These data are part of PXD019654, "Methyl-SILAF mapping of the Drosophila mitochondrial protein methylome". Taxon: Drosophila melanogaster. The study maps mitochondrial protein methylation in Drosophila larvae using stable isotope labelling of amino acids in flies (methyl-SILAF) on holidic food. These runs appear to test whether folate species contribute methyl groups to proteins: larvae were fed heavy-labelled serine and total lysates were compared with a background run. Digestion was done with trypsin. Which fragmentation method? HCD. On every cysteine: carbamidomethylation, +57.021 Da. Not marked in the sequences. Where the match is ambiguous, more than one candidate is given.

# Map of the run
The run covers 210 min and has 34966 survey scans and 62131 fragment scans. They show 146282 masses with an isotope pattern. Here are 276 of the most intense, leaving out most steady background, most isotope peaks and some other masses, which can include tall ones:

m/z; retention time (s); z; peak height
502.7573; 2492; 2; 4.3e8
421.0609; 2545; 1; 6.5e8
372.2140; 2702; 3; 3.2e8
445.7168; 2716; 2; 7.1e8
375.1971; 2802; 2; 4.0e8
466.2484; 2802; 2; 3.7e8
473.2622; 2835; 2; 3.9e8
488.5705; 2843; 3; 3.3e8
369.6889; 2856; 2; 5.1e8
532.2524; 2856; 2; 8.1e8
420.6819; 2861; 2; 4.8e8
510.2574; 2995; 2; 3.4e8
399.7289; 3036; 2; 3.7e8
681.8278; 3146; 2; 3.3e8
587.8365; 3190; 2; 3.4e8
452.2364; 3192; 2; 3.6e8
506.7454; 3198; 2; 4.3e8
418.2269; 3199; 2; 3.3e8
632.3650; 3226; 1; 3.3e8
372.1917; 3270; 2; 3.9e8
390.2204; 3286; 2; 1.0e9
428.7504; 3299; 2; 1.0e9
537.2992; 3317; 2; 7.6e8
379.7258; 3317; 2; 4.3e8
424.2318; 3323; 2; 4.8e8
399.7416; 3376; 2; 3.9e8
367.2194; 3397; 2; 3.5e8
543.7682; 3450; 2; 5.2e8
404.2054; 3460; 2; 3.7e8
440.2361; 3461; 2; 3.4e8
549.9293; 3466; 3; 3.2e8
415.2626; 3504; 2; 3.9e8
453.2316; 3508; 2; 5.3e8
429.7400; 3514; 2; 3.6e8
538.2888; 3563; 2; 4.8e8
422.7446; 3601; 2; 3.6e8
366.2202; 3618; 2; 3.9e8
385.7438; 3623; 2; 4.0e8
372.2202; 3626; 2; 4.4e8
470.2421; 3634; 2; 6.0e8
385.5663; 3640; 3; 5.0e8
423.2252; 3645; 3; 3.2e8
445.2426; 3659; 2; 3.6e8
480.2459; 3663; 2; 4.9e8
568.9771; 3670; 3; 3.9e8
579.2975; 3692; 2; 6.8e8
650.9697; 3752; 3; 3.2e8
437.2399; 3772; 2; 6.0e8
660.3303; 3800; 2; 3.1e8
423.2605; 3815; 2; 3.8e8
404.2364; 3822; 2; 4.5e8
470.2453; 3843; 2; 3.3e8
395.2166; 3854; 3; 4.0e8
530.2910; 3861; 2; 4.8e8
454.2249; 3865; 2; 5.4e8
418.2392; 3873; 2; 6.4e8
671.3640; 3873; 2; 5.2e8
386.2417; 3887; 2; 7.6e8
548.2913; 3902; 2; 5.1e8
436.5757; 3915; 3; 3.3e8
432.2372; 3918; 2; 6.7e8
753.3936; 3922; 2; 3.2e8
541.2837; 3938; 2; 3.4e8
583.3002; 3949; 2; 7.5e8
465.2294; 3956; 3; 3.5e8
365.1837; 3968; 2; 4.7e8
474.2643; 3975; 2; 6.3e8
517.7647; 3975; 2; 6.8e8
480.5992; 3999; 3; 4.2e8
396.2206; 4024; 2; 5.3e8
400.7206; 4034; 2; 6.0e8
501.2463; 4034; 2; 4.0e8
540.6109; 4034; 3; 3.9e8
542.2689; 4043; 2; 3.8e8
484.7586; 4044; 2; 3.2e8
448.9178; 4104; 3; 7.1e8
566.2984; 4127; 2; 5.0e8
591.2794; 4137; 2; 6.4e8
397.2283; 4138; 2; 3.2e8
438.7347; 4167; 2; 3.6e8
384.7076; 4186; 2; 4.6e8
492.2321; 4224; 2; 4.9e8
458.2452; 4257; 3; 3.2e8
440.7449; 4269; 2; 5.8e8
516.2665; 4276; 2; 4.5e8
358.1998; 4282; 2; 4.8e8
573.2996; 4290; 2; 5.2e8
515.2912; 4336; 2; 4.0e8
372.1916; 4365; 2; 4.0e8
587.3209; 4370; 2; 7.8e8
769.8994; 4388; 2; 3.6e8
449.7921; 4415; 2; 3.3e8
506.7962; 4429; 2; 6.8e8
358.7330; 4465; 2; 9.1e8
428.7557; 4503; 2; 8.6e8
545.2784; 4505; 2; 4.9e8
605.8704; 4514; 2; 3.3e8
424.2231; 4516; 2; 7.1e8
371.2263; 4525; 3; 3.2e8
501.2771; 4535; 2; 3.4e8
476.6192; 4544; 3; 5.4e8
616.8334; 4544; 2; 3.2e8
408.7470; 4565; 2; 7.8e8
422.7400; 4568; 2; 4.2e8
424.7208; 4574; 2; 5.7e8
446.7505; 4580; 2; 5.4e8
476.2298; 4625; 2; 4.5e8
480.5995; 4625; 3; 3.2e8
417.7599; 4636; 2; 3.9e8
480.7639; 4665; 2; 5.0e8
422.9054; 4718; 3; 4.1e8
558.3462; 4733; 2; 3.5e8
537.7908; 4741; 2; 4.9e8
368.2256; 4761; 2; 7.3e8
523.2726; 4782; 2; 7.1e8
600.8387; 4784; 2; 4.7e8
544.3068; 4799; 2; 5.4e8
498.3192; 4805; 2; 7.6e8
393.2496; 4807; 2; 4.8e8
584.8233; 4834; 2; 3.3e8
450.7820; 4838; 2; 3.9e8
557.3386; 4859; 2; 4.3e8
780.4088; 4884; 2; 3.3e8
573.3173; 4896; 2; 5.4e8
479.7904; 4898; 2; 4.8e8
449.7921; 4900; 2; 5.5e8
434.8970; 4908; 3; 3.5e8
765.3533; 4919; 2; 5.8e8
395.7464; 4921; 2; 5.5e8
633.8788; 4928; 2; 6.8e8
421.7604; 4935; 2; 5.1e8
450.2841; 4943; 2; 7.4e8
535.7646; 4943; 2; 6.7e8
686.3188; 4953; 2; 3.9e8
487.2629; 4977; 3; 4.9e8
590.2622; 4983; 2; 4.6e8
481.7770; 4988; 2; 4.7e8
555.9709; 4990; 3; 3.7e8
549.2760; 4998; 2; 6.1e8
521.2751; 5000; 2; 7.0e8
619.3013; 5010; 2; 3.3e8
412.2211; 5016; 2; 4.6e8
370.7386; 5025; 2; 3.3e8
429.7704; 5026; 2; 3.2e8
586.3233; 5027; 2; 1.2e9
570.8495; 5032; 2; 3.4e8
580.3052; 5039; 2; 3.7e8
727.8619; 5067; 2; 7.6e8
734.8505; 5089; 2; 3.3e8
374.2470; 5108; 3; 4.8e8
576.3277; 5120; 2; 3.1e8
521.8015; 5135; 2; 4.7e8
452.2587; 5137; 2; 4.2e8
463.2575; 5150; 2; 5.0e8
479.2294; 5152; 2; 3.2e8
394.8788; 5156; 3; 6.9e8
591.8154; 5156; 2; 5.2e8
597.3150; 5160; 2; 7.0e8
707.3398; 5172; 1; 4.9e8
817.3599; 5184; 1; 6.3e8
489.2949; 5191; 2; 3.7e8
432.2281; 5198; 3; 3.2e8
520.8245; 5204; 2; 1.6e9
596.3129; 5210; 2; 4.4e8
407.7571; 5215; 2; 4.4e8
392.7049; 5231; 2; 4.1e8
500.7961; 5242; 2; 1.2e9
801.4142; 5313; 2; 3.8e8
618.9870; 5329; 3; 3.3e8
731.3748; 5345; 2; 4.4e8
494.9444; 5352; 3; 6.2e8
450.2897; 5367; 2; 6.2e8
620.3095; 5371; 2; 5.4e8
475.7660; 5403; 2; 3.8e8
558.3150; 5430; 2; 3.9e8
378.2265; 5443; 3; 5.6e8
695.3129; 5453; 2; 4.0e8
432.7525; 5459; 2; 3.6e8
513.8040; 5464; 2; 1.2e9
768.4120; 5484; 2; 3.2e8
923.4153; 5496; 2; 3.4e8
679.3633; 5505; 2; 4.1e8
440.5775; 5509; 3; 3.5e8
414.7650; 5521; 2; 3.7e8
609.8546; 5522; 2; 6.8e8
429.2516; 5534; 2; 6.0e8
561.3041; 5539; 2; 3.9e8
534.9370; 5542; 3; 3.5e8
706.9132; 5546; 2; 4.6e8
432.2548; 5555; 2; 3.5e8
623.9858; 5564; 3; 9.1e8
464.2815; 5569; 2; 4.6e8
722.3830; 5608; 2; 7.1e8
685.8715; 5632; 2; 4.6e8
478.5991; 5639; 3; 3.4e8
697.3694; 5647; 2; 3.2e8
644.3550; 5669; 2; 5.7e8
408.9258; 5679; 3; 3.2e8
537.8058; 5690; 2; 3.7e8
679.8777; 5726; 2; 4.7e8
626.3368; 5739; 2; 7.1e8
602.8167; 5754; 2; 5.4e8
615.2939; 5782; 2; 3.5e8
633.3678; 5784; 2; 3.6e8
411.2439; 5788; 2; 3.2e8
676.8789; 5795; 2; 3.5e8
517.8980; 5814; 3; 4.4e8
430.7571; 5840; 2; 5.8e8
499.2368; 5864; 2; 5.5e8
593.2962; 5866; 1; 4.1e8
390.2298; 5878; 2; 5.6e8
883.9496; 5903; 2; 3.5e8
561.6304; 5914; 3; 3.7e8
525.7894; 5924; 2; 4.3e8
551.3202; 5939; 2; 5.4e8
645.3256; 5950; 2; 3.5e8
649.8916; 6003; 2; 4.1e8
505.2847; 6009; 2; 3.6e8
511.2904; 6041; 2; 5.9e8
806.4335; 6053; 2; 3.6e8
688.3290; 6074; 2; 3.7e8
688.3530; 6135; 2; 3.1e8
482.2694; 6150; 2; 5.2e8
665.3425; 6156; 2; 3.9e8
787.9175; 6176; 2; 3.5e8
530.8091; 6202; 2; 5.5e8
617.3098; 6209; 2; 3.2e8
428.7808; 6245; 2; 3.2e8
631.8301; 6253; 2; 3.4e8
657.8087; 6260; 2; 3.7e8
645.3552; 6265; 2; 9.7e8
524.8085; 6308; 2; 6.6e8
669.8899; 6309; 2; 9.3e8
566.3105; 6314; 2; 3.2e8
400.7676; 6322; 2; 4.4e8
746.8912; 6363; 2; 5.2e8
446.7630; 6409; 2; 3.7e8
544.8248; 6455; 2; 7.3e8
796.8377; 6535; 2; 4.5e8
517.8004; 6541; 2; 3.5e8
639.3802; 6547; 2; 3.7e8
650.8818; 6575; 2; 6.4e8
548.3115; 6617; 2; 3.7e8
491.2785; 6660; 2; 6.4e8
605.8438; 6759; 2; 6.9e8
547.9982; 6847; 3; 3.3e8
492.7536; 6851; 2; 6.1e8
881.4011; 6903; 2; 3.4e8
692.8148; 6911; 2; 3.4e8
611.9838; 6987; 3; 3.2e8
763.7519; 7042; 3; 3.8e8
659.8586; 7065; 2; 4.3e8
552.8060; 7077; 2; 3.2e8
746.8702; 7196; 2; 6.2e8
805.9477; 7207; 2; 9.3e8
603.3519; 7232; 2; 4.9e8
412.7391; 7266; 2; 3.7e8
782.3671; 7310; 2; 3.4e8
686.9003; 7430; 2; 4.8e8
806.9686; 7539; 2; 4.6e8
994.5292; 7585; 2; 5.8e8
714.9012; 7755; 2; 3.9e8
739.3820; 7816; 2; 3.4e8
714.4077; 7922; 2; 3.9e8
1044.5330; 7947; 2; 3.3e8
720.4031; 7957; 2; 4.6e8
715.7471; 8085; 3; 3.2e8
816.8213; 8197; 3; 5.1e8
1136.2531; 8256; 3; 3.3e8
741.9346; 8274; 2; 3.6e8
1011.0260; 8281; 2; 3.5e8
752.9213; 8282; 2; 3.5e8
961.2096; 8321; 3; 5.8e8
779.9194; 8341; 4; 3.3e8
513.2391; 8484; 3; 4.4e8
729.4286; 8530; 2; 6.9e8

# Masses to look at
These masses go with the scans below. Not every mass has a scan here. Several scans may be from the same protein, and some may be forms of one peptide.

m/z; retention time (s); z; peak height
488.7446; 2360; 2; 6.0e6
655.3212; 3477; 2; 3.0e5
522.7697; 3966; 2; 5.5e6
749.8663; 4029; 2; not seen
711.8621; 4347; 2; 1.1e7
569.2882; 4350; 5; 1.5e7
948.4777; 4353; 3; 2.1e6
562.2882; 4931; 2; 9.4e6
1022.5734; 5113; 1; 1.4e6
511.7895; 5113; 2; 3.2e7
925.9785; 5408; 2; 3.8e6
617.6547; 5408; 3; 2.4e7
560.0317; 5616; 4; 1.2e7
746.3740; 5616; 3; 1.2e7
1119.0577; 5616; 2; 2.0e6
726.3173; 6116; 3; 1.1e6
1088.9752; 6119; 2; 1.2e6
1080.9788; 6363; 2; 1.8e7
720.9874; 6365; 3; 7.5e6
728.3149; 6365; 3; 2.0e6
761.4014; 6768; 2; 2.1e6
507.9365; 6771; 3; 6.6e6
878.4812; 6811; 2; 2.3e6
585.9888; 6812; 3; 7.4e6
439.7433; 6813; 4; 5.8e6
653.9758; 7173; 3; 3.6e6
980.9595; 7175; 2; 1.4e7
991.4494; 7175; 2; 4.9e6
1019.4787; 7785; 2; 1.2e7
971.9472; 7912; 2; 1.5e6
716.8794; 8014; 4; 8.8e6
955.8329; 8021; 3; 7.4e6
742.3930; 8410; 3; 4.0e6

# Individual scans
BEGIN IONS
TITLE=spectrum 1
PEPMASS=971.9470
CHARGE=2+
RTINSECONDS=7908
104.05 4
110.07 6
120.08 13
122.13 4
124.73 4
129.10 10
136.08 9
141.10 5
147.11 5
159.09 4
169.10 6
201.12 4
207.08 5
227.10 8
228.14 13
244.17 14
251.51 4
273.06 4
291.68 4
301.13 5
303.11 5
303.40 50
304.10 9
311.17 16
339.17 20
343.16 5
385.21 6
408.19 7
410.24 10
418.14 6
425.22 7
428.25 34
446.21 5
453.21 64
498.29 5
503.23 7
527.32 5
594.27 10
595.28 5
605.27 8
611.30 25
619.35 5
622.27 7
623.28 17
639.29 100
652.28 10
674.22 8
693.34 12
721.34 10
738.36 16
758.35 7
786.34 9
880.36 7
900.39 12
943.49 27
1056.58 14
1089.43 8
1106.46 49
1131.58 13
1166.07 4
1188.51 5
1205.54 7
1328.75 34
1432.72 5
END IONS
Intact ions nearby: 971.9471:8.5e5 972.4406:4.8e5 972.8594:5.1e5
Call: (pyro)-QNINWVVPEGGGGPAYNGM [90%]
Identified fragments: 104.05 immonium M, 136.08 immonium Y, 141.10 int. PA-CO, 159.09 immonium W, 169.10 int. PA, 207.08 y2, 227.10 int. PE, 228.14 int. NI, 301.13 int. NW, 303.11 y3-H2O, 304.10 y3-NH3, 311.17 a3, 339.17 b3, 425.22 a4, 446.21 int. PAYN, 453.21 b4, 503.23 int. PAYNG, 611.30 a5, 622.27 b5-NH3, 639.29 b5, 652.28 y6, 721.34 b6-NH3, 738.36 b6, 880.36 y10, 1089.43 y12-NH3, 1106.46 y12, 1188.51 y13-NH3, 1205.54 y13

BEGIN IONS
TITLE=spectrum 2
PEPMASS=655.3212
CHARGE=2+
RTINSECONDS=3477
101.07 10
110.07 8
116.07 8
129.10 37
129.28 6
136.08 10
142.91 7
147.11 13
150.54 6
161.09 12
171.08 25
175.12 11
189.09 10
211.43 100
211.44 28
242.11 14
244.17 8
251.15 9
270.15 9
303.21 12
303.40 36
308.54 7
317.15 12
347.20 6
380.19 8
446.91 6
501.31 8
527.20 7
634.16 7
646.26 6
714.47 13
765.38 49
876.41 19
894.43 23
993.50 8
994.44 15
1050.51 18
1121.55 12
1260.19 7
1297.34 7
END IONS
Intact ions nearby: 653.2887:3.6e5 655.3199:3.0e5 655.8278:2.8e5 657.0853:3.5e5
Call: STAGVEPTGYAEK [99%]
Identified fragments: 129.10 y1-H2O, 136.08 immonium Y, 147.11 y1, 161.09 a2, 171.08 b2-H2O, 189.09 b2, 242.11 b3-H2O, 317.15 b4, 347.20 y3, 765.38 y7, 876.41 y8-H2O, 894.43 y8, 993.50 y9, 1050.51 y10, 1121.55 y11

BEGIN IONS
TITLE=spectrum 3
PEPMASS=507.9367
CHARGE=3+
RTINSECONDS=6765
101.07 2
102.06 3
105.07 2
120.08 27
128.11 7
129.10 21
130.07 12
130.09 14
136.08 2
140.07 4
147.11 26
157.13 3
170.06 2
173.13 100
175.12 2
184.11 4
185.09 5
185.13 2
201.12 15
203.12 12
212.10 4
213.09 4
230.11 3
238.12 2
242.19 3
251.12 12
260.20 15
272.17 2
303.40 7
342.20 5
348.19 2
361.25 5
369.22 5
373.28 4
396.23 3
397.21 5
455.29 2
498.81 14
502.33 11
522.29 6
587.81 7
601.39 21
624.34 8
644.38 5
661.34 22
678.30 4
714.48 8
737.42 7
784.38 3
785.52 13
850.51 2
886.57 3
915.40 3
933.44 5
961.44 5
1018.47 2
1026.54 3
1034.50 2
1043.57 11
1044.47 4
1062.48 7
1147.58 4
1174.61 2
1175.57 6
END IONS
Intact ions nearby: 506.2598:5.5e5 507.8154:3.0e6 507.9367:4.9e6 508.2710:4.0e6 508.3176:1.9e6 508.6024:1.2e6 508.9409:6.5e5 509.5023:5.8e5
Call: SIFMGGREPWTLK [99%]
Identified fragments: 102.06 immonium E, 120.08 immonium F, 129.10 y1-H2O, 130.09 y1-NH3, 147.11 y1, 173.13 a2, 201.12 b2, 242.19 y2-H2O, 260.20 y2, 348.19 b3, 361.25 y3, 522.29 y9(2+), 587.81 y10(2+), 644.38 y5, 661.34 y11(2+), 1026.54 y9-NH3, 1043.57 y9, 1174.61 y10

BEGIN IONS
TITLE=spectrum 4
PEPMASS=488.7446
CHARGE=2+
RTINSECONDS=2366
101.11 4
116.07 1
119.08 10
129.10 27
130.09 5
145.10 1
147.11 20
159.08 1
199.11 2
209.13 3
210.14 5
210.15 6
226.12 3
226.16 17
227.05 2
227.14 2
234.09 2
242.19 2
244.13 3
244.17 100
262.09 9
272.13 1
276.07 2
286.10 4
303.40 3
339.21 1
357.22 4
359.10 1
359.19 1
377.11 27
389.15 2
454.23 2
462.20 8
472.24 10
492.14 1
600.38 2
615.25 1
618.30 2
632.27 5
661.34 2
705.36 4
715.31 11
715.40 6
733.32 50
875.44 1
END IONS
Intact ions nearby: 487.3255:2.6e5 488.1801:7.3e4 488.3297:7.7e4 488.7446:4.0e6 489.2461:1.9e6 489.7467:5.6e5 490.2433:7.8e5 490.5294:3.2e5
Call: TCDIKDPK [99%]
Identified fragments: 101.11 immonium K, 129.10 y1-H2O, 130.09 y1-NH3, 147.11 y1, 226.16 y2-H2O, 227.14 y2-NH3, 234.09 a2, 242.19 int. IK, 244.13 int. KD, 244.17 y2, 262.09 b2, 276.07 int. CD, 357.22 int. DIK, 359.10 b3-H2O, 359.19 y3, 377.11 b3, 389.15 int. CDI, 472.24 int. DIKD, 600.38 y5, 618.30 b5, 715.31 b6-H2O, 715.40 y6, 733.32 b6

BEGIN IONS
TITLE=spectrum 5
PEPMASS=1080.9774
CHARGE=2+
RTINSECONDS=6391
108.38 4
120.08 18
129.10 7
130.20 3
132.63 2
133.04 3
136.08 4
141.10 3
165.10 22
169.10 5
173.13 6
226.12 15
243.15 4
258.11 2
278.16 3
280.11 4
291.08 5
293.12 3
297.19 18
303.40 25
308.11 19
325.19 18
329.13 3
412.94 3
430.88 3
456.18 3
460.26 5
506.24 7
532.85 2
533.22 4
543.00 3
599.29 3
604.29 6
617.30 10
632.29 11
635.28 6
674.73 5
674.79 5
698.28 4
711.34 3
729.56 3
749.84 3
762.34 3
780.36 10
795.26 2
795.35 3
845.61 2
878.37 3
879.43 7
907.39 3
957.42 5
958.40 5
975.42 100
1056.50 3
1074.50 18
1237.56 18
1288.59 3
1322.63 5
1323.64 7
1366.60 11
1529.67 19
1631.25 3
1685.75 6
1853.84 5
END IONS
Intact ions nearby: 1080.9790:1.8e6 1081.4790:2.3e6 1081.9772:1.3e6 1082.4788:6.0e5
Call: FCPAGVYEYVPNEEGGNMK [99%]
Identified fragments: 120.08 immonium F, 129.10 y1-H2O, 133.04 immonium C(cam), 136.08 immonium Y, 141.10 int. PA-CO, 169.10 int. PA, 226.12 int. PAG, 278.16 y2, 280.11 a2, 293.12 int. YE, 308.11 b2, 325.19 int. PAGV, 329.13 int. CPA, 506.24 y5, 533.22 b5, 604.29 a6, 617.30 int. PAGVYE, 632.29 b6, 635.28 y6, 795.35 b7, 878.37 y8, 957.42 y9-H2O, 958.40 y9-NH3, 975.42 y9, 1056.50 y10-H2O, 1074.50 y10, 1237.56 y11, 1366.60 y12, 1529.67 y13, 1685.75 y15, 1853.84 y17

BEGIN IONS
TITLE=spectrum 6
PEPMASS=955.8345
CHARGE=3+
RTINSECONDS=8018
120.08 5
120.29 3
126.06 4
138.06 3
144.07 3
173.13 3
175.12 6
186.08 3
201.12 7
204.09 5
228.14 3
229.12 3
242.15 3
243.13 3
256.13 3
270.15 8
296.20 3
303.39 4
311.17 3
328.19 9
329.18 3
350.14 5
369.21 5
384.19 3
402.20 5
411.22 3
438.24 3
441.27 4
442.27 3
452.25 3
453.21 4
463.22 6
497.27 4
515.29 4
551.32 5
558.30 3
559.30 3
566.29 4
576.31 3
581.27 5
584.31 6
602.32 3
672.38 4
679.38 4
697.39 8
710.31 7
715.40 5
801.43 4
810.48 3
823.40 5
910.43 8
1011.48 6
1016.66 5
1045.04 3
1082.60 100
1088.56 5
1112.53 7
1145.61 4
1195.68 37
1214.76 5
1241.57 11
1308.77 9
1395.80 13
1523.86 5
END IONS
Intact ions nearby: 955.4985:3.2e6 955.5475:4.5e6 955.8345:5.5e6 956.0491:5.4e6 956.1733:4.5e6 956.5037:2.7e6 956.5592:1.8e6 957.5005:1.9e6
Call: LDVLVNNAGIIETGTIETTSLEQYDR as its M+1 isotope [90%]
Identified fragments: 175.12 y1, 201.12 a2, 229.12 b2, 328.19 b3, 441.27 b4, 453.21 y3, 581.27 y4, 710.31 y5, 823.40 y6, 910.43 y7, 1011.48 y8, 1112.53 y9, 1241.57 y10

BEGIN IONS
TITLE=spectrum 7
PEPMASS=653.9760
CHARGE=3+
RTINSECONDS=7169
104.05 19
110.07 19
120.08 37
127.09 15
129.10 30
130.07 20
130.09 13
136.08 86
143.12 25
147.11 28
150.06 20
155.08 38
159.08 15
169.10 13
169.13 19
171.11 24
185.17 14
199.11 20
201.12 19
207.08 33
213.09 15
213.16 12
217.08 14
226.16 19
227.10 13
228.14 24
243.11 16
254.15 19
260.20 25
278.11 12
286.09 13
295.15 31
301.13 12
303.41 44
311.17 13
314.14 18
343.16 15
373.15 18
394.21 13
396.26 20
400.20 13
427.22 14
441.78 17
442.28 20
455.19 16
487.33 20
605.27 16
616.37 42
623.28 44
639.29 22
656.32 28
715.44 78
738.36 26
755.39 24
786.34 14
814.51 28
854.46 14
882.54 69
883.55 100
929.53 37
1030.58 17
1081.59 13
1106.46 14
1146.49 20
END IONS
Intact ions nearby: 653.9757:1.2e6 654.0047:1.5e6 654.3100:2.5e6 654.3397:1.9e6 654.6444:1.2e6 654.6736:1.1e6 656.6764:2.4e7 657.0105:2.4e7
Relative to scan 1, this peptide measures about 17.03 Da heavier. Recurring here: that scan's y2 and y12. Moved by the same mass: scan 1's b5 to 656.32, b6 to 755.39.
Call: QNINWVVPEGGGGPAYNGM [90%]
Identified fragments: 104.05 immonium M, 136.08 immonium Y, 150.06 y1, 207.08 y2, 243.11 b2, 639.29 b5-NH3, 656.32 b5, 738.36 b6-NH3, 755.39 b6, 854.46 b7, 1106.46 y12
Likely co-fragmented peptide: TPDIGGTNSSTDVVENILK, charge 3, m/z 654.00; its peaks: 147.11 y1, 199.11 b2, 260.20 y2, 314.14 b3, 427.22 b4, 487.33 y4, 616.37 y5, 715.44 y6, 814.51 y7, 929.53 y8, 1030.58 y9, 1146.49 b12

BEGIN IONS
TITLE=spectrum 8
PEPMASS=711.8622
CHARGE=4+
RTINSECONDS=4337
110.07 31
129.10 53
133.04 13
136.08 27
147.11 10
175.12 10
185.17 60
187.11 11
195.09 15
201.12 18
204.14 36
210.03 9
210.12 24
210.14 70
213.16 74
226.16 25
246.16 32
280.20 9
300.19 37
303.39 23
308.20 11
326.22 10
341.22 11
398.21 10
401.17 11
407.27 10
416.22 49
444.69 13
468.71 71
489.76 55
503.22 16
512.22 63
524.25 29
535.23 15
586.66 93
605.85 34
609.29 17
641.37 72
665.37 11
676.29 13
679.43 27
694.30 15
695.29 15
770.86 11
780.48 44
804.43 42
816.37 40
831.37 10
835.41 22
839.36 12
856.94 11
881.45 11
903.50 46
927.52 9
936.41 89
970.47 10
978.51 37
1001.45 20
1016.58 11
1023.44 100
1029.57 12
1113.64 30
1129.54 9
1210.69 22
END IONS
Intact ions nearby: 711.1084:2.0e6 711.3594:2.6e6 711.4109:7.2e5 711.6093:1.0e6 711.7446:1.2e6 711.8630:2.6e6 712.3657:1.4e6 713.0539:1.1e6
Call: HGPQDHESLKPASSCPPIVYPKPDGK as its M+3 isotope [99%]
Identified fragments: 110.07 immonium H, 129.10 y1-H2O, 133.04 immonium C(cam), 136.08 immonium Y, 147.11 y1, 187.11 y2-NH3, 195.09 b2, 204.14 y2, 308.20 int. PPI, 398.21 y4-H2O, 401.17 b7(2+), 407.27 int. PPIV, 416.22 y4, 444.69 b8(2+), 535.23 b5, 605.85 y11(2+), 641.37 y6, 804.43 y7, 816.37 b15(2+), 856.94 y16(2+), 903.50 y8, 1001.45 b9, 1016.58 y9, 1113.64 y10, 1129.54 b10, 1210.69 y11

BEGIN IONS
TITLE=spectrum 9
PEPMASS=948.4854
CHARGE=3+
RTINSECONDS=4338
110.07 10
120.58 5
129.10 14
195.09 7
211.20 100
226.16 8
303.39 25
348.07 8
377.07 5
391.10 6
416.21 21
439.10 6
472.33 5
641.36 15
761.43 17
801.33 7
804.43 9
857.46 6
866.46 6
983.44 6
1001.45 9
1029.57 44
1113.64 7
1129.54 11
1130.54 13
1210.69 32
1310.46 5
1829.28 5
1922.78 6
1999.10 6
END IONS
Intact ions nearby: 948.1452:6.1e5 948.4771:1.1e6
Call: HGPQDHESLKPASSCPPIVYPKPDGK as its M+2 isotope [90%]
Identified fragments: 110.07 immonium H, 129.10 y1-H2O, 195.09 b2, 416.21 y4, 641.36 y6, 801.33 b7, 804.43 y7, 983.44 b9-H2O, 1001.45 b9, 1113.64 y10, 1129.54 b10, 1130.54 b10 iso1, 1210.69 y11

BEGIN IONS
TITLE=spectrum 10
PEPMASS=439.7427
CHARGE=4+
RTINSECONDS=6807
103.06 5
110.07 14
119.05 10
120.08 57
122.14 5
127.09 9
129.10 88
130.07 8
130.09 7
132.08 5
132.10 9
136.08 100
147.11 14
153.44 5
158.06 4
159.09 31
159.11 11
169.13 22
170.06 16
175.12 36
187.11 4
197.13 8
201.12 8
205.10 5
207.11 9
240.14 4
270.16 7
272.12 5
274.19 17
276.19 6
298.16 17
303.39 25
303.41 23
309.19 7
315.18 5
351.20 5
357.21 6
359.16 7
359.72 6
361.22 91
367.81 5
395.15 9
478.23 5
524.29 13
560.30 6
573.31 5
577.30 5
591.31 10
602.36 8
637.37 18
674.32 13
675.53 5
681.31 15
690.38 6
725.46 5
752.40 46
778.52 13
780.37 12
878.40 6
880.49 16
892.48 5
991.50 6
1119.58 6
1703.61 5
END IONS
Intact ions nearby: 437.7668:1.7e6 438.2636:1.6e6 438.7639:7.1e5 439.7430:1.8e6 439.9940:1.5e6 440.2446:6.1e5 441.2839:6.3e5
Call: IKDSFVWKDLYSVR [98%]
Identified fragments: 120.08 immonium F, 136.08 immonium Y, 159.09 immonium W, 159.11 int. SV-CO, 175.12 y1, 187.11 int. SV, 274.19 y2, 315.18 int. WK, 357.21 b3, 361.22 y3, 478.23 int. KDSF, 524.29 y4, 560.30 b9(2+), 573.31 b5-H2O, 591.31 b5, 637.37 y5, 690.38 b6, 752.40 y6, 880.49 y7, 1119.58 b9

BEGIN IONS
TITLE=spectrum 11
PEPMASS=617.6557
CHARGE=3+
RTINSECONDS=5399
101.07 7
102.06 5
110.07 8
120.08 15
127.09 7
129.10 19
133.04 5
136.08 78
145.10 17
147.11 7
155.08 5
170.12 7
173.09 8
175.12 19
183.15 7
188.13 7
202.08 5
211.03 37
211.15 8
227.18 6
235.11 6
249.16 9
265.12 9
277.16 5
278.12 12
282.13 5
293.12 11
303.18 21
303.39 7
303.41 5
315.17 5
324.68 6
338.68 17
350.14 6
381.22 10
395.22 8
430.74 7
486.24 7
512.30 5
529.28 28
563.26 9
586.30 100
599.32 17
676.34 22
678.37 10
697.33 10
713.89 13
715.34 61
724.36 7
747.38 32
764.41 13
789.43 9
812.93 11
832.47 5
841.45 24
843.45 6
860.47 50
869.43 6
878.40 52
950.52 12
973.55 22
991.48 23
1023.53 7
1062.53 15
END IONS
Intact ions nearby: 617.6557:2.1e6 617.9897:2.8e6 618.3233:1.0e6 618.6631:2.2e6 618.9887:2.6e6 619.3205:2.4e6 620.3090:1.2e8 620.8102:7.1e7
Call: IPVDHNLALYEGPEQR [99%]
Identified fragments: 101.07 immonium Q, 102.06 immonium E, 110.07 immonium H, 127.09 int. GP-CO, 136.08 immonium Y, 155.08 int. GP, 175.12 y1, 183.15 a2, 211.15 b2, 249.16 int. LY-CO, 265.12 int. YE-CO, 277.16 int. LY, 293.12 int. YE, 303.18 y2, 338.68 b6(2+), 350.14 int. YEG, 395.22 b7(2+), 430.74 b8(2+), 529.28 y4, 563.26 int. PVDHN, 586.30 y5, 676.34 b6, 697.33 y6-H2O, 715.34 y6, 789.43 b7, 843.45 b8-NH3, 860.47 b8, 869.43 y15(2+), 878.40 y7, 973.55 b9, 991.48 y8, 1062.53 y9

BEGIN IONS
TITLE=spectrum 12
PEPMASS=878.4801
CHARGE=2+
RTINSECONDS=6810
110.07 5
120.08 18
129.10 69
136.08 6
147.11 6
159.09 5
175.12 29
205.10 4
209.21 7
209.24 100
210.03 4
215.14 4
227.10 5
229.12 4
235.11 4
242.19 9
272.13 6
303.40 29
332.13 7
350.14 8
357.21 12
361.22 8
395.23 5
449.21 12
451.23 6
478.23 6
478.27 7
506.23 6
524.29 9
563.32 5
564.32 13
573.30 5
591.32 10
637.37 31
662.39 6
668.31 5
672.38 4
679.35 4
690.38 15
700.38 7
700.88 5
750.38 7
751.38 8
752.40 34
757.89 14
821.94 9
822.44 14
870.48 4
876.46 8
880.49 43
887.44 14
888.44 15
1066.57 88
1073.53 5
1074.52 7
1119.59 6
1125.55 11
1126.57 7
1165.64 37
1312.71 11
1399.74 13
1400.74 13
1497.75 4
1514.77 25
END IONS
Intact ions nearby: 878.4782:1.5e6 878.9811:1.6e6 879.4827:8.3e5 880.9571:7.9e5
Same neutral mass as scan 10, at another charge and at about the same time. Shared peaks include that scan's b6, b9, y1, y3, y4, y5, y6 and y7.
Call: IKDSFVWKDLYSVR [99%]
Identified fragments: 120.08 immonium F, 136.08 immonium Y, 159.09 immonium W, 175.12 y1, 229.12 int. DL, 235.11 int. SF, 242.19 b2, 332.13 int. DSF-H2O, 350.14 int. DSF, 357.21 b3, 361.22 y3, 449.21 int. DSFV, 478.23 int. KDSF, 524.29 y4, 563.32 a5, 573.30 b5-H2O, 591.32 b5, 637.37 y5, 662.39 a6, 672.38 b6-H2O, 690.38 b6, 752.40 y6, 757.89 y12(2+), 821.94 y13(2+), 822.44 y13(2+) iso1, 876.46 b7, 880.49 y7, 1066.57 y8, 1119.59 b9, 1165.64 y9, 1312.71 y10, 1399.74 y11, 1400.74 y11 iso1, 1497.75 y12-NH3, 1514.77 y12

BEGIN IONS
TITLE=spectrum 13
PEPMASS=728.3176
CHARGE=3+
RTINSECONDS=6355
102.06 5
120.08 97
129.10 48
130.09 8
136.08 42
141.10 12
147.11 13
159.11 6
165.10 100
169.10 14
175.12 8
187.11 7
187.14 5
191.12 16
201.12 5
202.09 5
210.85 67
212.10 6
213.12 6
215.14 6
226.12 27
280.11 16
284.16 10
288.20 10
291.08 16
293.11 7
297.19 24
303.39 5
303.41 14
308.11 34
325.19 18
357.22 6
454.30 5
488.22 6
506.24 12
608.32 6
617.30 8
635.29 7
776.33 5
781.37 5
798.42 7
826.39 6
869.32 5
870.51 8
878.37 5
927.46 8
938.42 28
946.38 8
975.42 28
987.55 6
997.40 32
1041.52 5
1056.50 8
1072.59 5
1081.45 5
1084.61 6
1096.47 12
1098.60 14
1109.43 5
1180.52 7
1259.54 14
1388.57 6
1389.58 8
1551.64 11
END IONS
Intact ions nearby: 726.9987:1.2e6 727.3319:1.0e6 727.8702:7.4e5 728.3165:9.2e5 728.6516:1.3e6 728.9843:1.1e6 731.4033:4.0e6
Relative to scan 5, this peptide measures about 21.99 Da heavier. The peaks in common include that scan's b2, y5, y6, y8 and y9. Shifted by that mass: scan 5's y12 to 1388.57, y13 to 1551.64.
Call: FCPAGVYEYVPNEEGGNMK with a sodium ion in place of a proton (+21.982 Da); the site is not settled [90%]
Identified fragments: 102.06 immonium E, 120.08 immonium F, 129.10 y1-H2O, 130.09 y1-NH3, 136.08 immonium Y, 147.11 y1, 226.12 int. PAG, 280.11 a2, 308.11 b2, 325.19 int. PAGV, 488.22 y9(2+), 506.24 y5, 635.29 y6, 776.33 y13(2+), 878.37 y8, 938.42 y17(2+), 946.38 b8, 975.42 y9, 1081.45 a9, 1109.43 b9, 1388.57 y12, 1389.58 y12 iso1, 1551.64 y13

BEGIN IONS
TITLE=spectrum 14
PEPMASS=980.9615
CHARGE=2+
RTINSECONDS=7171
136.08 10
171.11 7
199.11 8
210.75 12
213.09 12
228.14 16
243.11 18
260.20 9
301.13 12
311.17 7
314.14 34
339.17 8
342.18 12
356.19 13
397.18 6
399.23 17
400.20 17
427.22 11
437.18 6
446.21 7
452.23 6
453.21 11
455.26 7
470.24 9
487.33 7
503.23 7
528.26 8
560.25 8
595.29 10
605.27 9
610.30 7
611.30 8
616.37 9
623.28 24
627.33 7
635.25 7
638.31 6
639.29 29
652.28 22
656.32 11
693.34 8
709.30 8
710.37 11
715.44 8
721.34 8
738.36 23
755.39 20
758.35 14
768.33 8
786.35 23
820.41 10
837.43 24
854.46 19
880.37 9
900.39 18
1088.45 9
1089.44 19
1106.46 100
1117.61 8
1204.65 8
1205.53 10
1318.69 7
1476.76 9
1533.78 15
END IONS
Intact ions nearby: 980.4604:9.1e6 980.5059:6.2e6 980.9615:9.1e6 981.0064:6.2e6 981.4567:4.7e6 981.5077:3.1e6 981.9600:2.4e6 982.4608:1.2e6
Call: QNINWVVPEGGGGPAYNGM as its M+1 isotope [98%]
Identified fragments: 136.08 immonium Y, 228.14 int. NI, 243.11 b2, 301.13 int. NW, 339.17 b3-NH3, 342.18 int. NIN, 356.19 b3, 400.20 int. NWV, 446.21 int. PAYN, 452.23 b4-H2O, 453.21 b4-NH3, 470.24 b4, 503.23 int. PAYNG, 528.26 int. NINW, 635.25 y6-NH3, 638.31 b5-H2O, 639.29 b5-NH3, 652.28 y6, 656.32 b5, 709.30 y7, 738.36 b6-NH3, 755.39 b6, 837.43 b7-NH3, 854.46 b7, 880.37 y10, 1088.45 y12-H2O, 1089.44 y12-NH3, 1106.46 y12, 1205.53 y13

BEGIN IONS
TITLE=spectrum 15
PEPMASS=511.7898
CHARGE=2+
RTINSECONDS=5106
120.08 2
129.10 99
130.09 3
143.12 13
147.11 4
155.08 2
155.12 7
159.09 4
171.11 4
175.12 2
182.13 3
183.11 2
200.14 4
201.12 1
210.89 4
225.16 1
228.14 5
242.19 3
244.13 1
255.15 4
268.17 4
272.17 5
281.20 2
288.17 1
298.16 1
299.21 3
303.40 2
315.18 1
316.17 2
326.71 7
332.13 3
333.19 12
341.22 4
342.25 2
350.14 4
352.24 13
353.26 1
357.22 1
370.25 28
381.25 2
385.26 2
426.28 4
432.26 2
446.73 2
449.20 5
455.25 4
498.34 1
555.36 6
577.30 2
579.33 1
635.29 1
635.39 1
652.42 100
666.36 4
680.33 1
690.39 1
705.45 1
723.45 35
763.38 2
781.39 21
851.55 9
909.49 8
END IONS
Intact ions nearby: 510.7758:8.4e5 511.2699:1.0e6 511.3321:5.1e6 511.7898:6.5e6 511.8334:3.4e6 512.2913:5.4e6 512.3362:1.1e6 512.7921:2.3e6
Compared with scan 10, this peptide measures about 733.38 Da lighter. The peaks in common include that scan's b3 and b6. Shifted by that mass: scan 10's y7 to 147.11 (y1 here).
Call: IKDSFVWK [99%]
Identified fragments: 120.08 immonium F, 129.10 y1-H2O, 130.09 y1-NH3, 147.11 y1, 159.09 immonium W, 225.16 b2-NH3, 242.19 b2, 315.18 y2-H2O, 316.17 y2-NH3, 333.19 y2, 357.22 b3, 432.26 y3, 446.73 y7-NH3(2+), 455.25 y7(2+), 579.33 y4, 666.36 y5, 690.39 b6, 763.38 y6-H2O, 781.39 y6, 909.49 y7

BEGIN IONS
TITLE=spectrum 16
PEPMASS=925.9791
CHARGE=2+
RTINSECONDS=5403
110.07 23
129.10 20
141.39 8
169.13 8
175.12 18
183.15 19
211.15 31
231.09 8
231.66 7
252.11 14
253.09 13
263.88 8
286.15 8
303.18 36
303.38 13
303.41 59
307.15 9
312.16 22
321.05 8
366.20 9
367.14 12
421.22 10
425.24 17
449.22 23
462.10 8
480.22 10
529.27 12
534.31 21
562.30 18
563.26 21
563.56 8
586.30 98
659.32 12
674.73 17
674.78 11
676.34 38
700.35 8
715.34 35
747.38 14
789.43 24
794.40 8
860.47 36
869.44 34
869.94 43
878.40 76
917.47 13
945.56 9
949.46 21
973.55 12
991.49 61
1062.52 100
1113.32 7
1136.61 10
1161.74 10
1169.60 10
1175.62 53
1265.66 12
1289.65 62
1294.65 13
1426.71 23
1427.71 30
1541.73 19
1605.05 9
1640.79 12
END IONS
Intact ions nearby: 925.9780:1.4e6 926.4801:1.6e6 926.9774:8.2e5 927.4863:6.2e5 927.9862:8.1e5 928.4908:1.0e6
Same neutral mass as scan 11, at another charge and at about the same time. Shared peaks include scan 11's y2, y4, y5, y6, y7, y8, y9 and y15(2+).
Call: IPVDHNLALYEGPEQR [99%]
Identified fragments: 110.07 immonium H, 175.12 y1, 183.15 a2, 211.15 b2, 252.11 int. HN, 253.09 int. DH, 286.15 y2-NH3, 303.18 y2, 312.16 int. PVD, 367.14 int. DHN, 425.24 b4, 449.22 int. PVDH, 480.22 int. DHNL, 529.27 y4, 534.31 a5, 562.30 b5, 563.26 int. PVDHN, 586.30 y5, 659.32 b6-NH3, 676.34 b6, 715.34 y6, 789.43 b7, 860.47 b8, 869.44 y15(2+), 869.94 y15(2+) iso1, 878.40 y7, 917.47 precursor-NH3(2+), 945.56 a9, 973.55 b9, 991.49 y8, 1062.52 y9, 1136.61 b10, 1175.62 y10, 1265.66 b11, 1289.65 y11, 1426.71 y12, 1427.71 y12 iso1, 1541.73 y13

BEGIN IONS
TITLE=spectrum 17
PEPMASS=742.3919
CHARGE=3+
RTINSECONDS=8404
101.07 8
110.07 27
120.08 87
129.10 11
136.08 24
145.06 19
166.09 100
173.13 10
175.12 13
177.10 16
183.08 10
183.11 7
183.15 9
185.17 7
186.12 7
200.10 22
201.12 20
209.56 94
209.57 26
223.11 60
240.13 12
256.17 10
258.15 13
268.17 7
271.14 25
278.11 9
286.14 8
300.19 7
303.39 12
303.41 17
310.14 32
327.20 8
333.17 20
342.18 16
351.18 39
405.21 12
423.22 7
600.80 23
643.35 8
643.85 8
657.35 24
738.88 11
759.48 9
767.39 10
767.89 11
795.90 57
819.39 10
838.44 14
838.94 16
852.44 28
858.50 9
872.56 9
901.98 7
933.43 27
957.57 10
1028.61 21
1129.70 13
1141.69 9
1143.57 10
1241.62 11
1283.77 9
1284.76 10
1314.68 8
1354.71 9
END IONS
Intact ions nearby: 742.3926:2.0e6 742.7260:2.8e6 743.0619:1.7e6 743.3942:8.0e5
Call: NVHPSFHNPLGLYGGLVLSGF [99%]
Identified fragments: 110.07 immonium H, 120.08 immonium F, 136.08 immonium Y, 145.06 int. SG, 166.09 y1, 173.13 int. LS-CO, 183.11 int. LS-H2O, 186.12 a2, 201.12 int. LS, 223.11 y2, 240.13 int. LSG-H2O, 258.15 int. LSG, 268.17 int. PLG, 278.11 int. YGG, 300.19 int. VLS, 310.14 y3, 327.20 int. GGLV, 333.17 b3-H2O, 351.18 b3, 405.21 y4-H2O, 423.22 y4, 600.80 b11(2+), 657.35 b12(2+), 738.88 b13(2+), 767.39 b14(2+), 767.89 b14(2+) iso1, 795.90 b15(2+), 819.39 b7, 852.44 b16(2+), 901.98 b17(2+), 933.43 b8, 1143.57 b10

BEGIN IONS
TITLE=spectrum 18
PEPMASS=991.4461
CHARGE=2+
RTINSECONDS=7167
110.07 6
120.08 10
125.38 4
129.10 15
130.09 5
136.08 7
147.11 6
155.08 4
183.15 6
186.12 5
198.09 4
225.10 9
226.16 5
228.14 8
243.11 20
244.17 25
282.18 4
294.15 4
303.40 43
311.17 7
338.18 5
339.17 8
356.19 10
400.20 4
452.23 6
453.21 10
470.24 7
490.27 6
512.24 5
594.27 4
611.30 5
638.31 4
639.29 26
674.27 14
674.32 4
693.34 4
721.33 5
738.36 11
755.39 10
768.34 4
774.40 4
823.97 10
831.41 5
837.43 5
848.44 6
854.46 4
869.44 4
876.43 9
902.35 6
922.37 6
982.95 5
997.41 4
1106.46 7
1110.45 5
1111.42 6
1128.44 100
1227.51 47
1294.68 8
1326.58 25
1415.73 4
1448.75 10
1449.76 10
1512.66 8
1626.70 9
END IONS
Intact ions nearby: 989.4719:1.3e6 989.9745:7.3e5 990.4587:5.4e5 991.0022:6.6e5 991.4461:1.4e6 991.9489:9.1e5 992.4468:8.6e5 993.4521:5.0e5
Call: unassigned

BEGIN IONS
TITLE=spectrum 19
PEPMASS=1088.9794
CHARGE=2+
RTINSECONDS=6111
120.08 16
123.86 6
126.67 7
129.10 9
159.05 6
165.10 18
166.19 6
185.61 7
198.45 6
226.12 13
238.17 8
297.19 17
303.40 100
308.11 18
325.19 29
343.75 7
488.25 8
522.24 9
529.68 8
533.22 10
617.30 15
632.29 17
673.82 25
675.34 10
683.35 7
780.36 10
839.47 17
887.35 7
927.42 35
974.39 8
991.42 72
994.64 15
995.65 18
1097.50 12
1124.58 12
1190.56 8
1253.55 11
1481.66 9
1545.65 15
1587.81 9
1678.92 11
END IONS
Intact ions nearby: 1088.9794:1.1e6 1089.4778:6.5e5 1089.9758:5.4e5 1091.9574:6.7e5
Compared with scan 5, the neutral mass is about 16.00 Da heavier. Shared peaks include scan 5's b2, b5 and b6. Moved by the same mass: scan 5's y5 to 522.24, y9 to 991.42, y11 to 1253.55, y13 to 1545.65.
Call: FCPAGVYEYVPNEEGGNM(ox)K [90%]
Identified fragments: 120.08 immonium F, 129.10 y1-H2O, 226.12 int. PAG, 308.11 b2, 325.19 int. PAGV, 488.25 int. PAGVY, 522.24 y5, 533.22 b5, 617.30 int. PAGVYE, 632.29 b6, 927.42 y9-CH4SO, 974.39 y9-NH3, 991.42 y9, 1253.55 y11, 1481.66 y13-CH4SO, 1545.65 y13

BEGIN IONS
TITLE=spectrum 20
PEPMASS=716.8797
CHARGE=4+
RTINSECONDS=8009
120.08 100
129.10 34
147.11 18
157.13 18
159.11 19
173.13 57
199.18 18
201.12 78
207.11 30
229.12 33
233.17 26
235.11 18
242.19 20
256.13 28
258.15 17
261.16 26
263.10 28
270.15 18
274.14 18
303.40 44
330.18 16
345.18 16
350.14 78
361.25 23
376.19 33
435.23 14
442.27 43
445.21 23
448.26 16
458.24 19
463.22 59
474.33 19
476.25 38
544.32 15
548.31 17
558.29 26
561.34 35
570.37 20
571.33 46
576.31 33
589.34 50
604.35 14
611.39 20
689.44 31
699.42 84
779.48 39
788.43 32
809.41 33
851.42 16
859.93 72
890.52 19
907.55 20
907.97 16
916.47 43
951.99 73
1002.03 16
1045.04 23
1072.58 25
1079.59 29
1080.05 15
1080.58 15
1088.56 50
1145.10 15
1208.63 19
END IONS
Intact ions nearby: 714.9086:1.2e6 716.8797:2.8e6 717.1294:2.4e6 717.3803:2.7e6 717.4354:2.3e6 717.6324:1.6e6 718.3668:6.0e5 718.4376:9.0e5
Call: ISFDLLSSVALTGTNHEGDQPAHLTLK [99%]
Identified fragments: 120.08 immonium F, 129.10 y1-H2O, 147.11 y1, 173.13 a2, 201.12 b2, 207.11 int. SF-CO, 229.12 int. DL, 235.11 int. SF, 242.19 y2-H2O, 256.13 int. SSV-H2O, 258.15 int. SVA, 263.10 int. FD, 274.14 int. SSV, 330.18 b3-H2O, 345.18 int. SSVA, 350.14 int. SFD, 361.25 y3, 376.19 int. FDL, 435.23 a4, 445.21 b4-H2O, 463.22 b4, 474.33 y4, 548.31 a5, 558.29 b5-H2O, 576.31 b5, 611.39 y5, 779.48 y7, 809.41 y15(2+), 851.42 y16-NH3(2+), 859.93 y16(2+), 890.52 y8-NH3, 907.55 y8, 907.97 y17-NH3(2+), 916.47 y17(2+), 951.99 y18(2+), 1045.04 y20(2+), 1079.59 y10, 1080.05 y21-NH3(2+), 1088.56 y21(2+), 1145.10 y22(2+), 1208.63 y11

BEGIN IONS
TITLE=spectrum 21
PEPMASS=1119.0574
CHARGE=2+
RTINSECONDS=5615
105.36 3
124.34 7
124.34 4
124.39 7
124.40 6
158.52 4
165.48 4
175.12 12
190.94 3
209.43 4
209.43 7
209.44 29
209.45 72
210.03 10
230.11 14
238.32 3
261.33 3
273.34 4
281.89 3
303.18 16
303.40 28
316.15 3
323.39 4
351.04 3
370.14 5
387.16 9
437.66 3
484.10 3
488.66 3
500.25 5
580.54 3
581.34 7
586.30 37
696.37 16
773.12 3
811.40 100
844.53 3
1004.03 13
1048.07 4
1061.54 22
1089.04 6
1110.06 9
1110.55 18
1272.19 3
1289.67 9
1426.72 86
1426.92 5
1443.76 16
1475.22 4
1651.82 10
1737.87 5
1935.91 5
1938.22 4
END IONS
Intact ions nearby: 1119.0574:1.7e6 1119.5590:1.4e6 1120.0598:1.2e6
Against scan 11, the neutral mass is about 386.15 Da heavier. The peaks in common include scan 11's y1, y2 and y5.
Call: DDRIPVDHNLALYEGPEQR [99%]
Identified fragments: 175.12 y1, 303.18 y2, 370.14 b3-NH3, 387.16 b3, 500.25 b4, 586.30 y5, 696.37 b6, 811.40 b7, 1004.03 y17(2+), 1061.54 y18(2+), 1110.06 precursor-H2O(2+), 1110.55 precursor-NH3(2+), 1426.72 y12, 1651.82 b14, 1737.87 y15

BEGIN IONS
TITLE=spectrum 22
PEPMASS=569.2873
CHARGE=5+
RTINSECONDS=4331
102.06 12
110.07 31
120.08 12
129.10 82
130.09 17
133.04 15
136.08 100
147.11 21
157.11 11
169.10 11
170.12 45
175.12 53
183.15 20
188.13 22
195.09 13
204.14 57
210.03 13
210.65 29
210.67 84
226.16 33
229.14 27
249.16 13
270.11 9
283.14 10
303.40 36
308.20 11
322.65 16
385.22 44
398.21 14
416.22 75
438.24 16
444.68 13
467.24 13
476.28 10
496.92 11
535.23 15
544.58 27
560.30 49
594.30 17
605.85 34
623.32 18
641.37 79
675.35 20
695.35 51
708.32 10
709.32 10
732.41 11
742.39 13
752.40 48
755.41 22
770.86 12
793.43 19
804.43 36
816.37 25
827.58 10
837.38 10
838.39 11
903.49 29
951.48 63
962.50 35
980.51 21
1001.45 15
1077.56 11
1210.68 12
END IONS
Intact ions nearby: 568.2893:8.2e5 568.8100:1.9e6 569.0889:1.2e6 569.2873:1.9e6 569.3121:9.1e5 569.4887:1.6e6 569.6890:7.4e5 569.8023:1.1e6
Call: HGPQDHESLKPASSCPPIVYPKPDGK as its M+1 isotope [90%]
Identified fragments: 102.06 immonium E, 110.07 immonium H, 129.10 y1-H2O, 130.09 y1-NH3, 133.04 immonium C(cam), 136.08 immonium Y, 147.11 y1, 195.09 b2, 204.14 y2, 270.11 int. PDG, 308.20 int. PPI, 398.21 y4-H2O, 416.22 y4, 438.24 int. PKPD, 444.68 b8(2+), 535.23 b5, 544.58 b15(3+), 605.85 y11(2+), 641.37 y6, 804.43 y7, 816.37 b15(2+), 903.49 y8, 1001.45 b9, 1210.68 y11

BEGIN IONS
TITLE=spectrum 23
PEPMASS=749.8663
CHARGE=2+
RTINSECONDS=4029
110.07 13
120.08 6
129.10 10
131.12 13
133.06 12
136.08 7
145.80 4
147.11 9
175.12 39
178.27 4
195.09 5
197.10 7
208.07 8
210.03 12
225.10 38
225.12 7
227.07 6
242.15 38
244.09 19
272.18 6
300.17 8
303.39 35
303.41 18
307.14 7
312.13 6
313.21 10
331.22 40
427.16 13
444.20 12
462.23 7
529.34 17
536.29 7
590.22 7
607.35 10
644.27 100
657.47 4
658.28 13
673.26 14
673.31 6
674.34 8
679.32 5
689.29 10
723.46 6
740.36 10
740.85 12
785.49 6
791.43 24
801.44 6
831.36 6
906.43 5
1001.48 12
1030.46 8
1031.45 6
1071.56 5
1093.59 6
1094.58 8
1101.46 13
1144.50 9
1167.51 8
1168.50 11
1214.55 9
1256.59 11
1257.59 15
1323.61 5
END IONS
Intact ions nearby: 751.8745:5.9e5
Call: LQINAQNCIHCK [90%]
Identified fragments: 110.07 immonium H, 129.10 y1-H2O, 147.11 y1, 225.12 b2-NH3, 242.15 b2, 307.14 y2, 444.20 y3, 831.36 y6, 1030.46 y8, 1144.50 y9, 1257.59 y10
Likely co-fragmented peptide: SHSDYVLSYDRR, charge 2, m/z 749.36; its peaks: 175.12 y1, 225.10 b2, 312.13 b3, 331.22 y2, 427.16 b4, 590.22 b5, 689.29 b6, 1071.56 y8

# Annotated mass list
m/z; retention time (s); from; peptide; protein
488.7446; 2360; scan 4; TCDIKDPK; Etf-QO
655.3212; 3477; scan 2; STAGVEPTGYAEK; Etf-QO
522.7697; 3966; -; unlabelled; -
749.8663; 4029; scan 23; LQINAQNCIHCK; Etf-QO
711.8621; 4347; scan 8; HGPQDHESLKPASSCPPIVYPKPDGK as its M+3 isotope; Etf-QO
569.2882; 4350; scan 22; HGPQDHESLKPASSCPPIVYPKPDGK as its M+1 isotope; Etf-QO
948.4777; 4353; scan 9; HGPQDHESLKPASSCPPIVYPKPDGK as its M+2 isotope; Etf-QO
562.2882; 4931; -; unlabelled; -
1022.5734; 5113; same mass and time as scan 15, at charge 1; IKDSFVWK; Etf-QO
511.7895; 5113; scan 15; IKDSFVWK; Etf-QO
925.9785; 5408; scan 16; IPVDHNLALYEGPEQR; Etf-QO
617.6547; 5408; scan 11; IPVDHNLALYEGPEQR; Etf-QO
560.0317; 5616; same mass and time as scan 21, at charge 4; DDRIPVDHNLALYEGPEQR; Etf-QO
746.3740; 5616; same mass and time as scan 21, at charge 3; DDRIPVDHNLALYEGPEQR; Etf-QO
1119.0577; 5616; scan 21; DDRIPVDHNLALYEGPEQR; Etf-QO
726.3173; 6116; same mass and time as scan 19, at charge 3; FCPAGVYEYVPNEEGGNM(ox)K; Etf-QO
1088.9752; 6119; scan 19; FCPAGVYEYVPNEEGGNM(ox)K; Etf-QO
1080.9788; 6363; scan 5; FCPAGVYEYVPNEEGGNMK; Etf-QO
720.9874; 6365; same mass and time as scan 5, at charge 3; FCPAGVYEYVPNEEGGNMK; Etf-QO
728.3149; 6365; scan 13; FCPAGVYEYVPNEEGGNMK with a sodium ion in place of a proton (+21.982 Da) (unlocalised); Etf-QO
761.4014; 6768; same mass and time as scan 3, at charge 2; SIFMGGREPWTLK; Etf-QO
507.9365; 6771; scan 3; SIFMGGREPWTLK; Etf-QO
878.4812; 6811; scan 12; IKDSFVWKDLYSVR; Etf-QO
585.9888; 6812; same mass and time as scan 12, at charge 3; IKDSFVWKDLYSVR; Etf-QO
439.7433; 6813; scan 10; IKDSFVWKDLYSVR; Etf-QO
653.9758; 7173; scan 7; QNINWVVPEGGGGPAYNGM; Etf-QO
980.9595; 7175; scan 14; QNINWVVPEGGGGPAYNGM as its M+1 isotope; Etf-QO
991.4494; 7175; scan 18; unlabelled; -
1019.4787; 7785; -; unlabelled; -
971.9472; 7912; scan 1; (pyro)-QNINWVVPEGGGGPAYNGM; Etf-QO
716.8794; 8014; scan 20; ISFDLLSSVALTGTNHEGDQPAHLTLK; Etf-QO
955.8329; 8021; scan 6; LDVLVNNAGIIETGTIETTSLEQYDR as its M+1 isotope; RH24570p (Q8IGG7)
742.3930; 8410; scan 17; NVHPSFHNPLGLYGGLVLSGF; Etf-QO

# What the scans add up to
- Scans 1, 2, 3, 4, 5, 7, 8, 9, 10, 11, 12, 13, 14, 15, 16, 17, 19, 20, 21, 22 and 23: 13 peptides of Electron transfer flavoprotein-ubiquinone oxidoreductase (Etf-QO, Q7JWF1). These scans cover residues 414-604 of its 604 residues.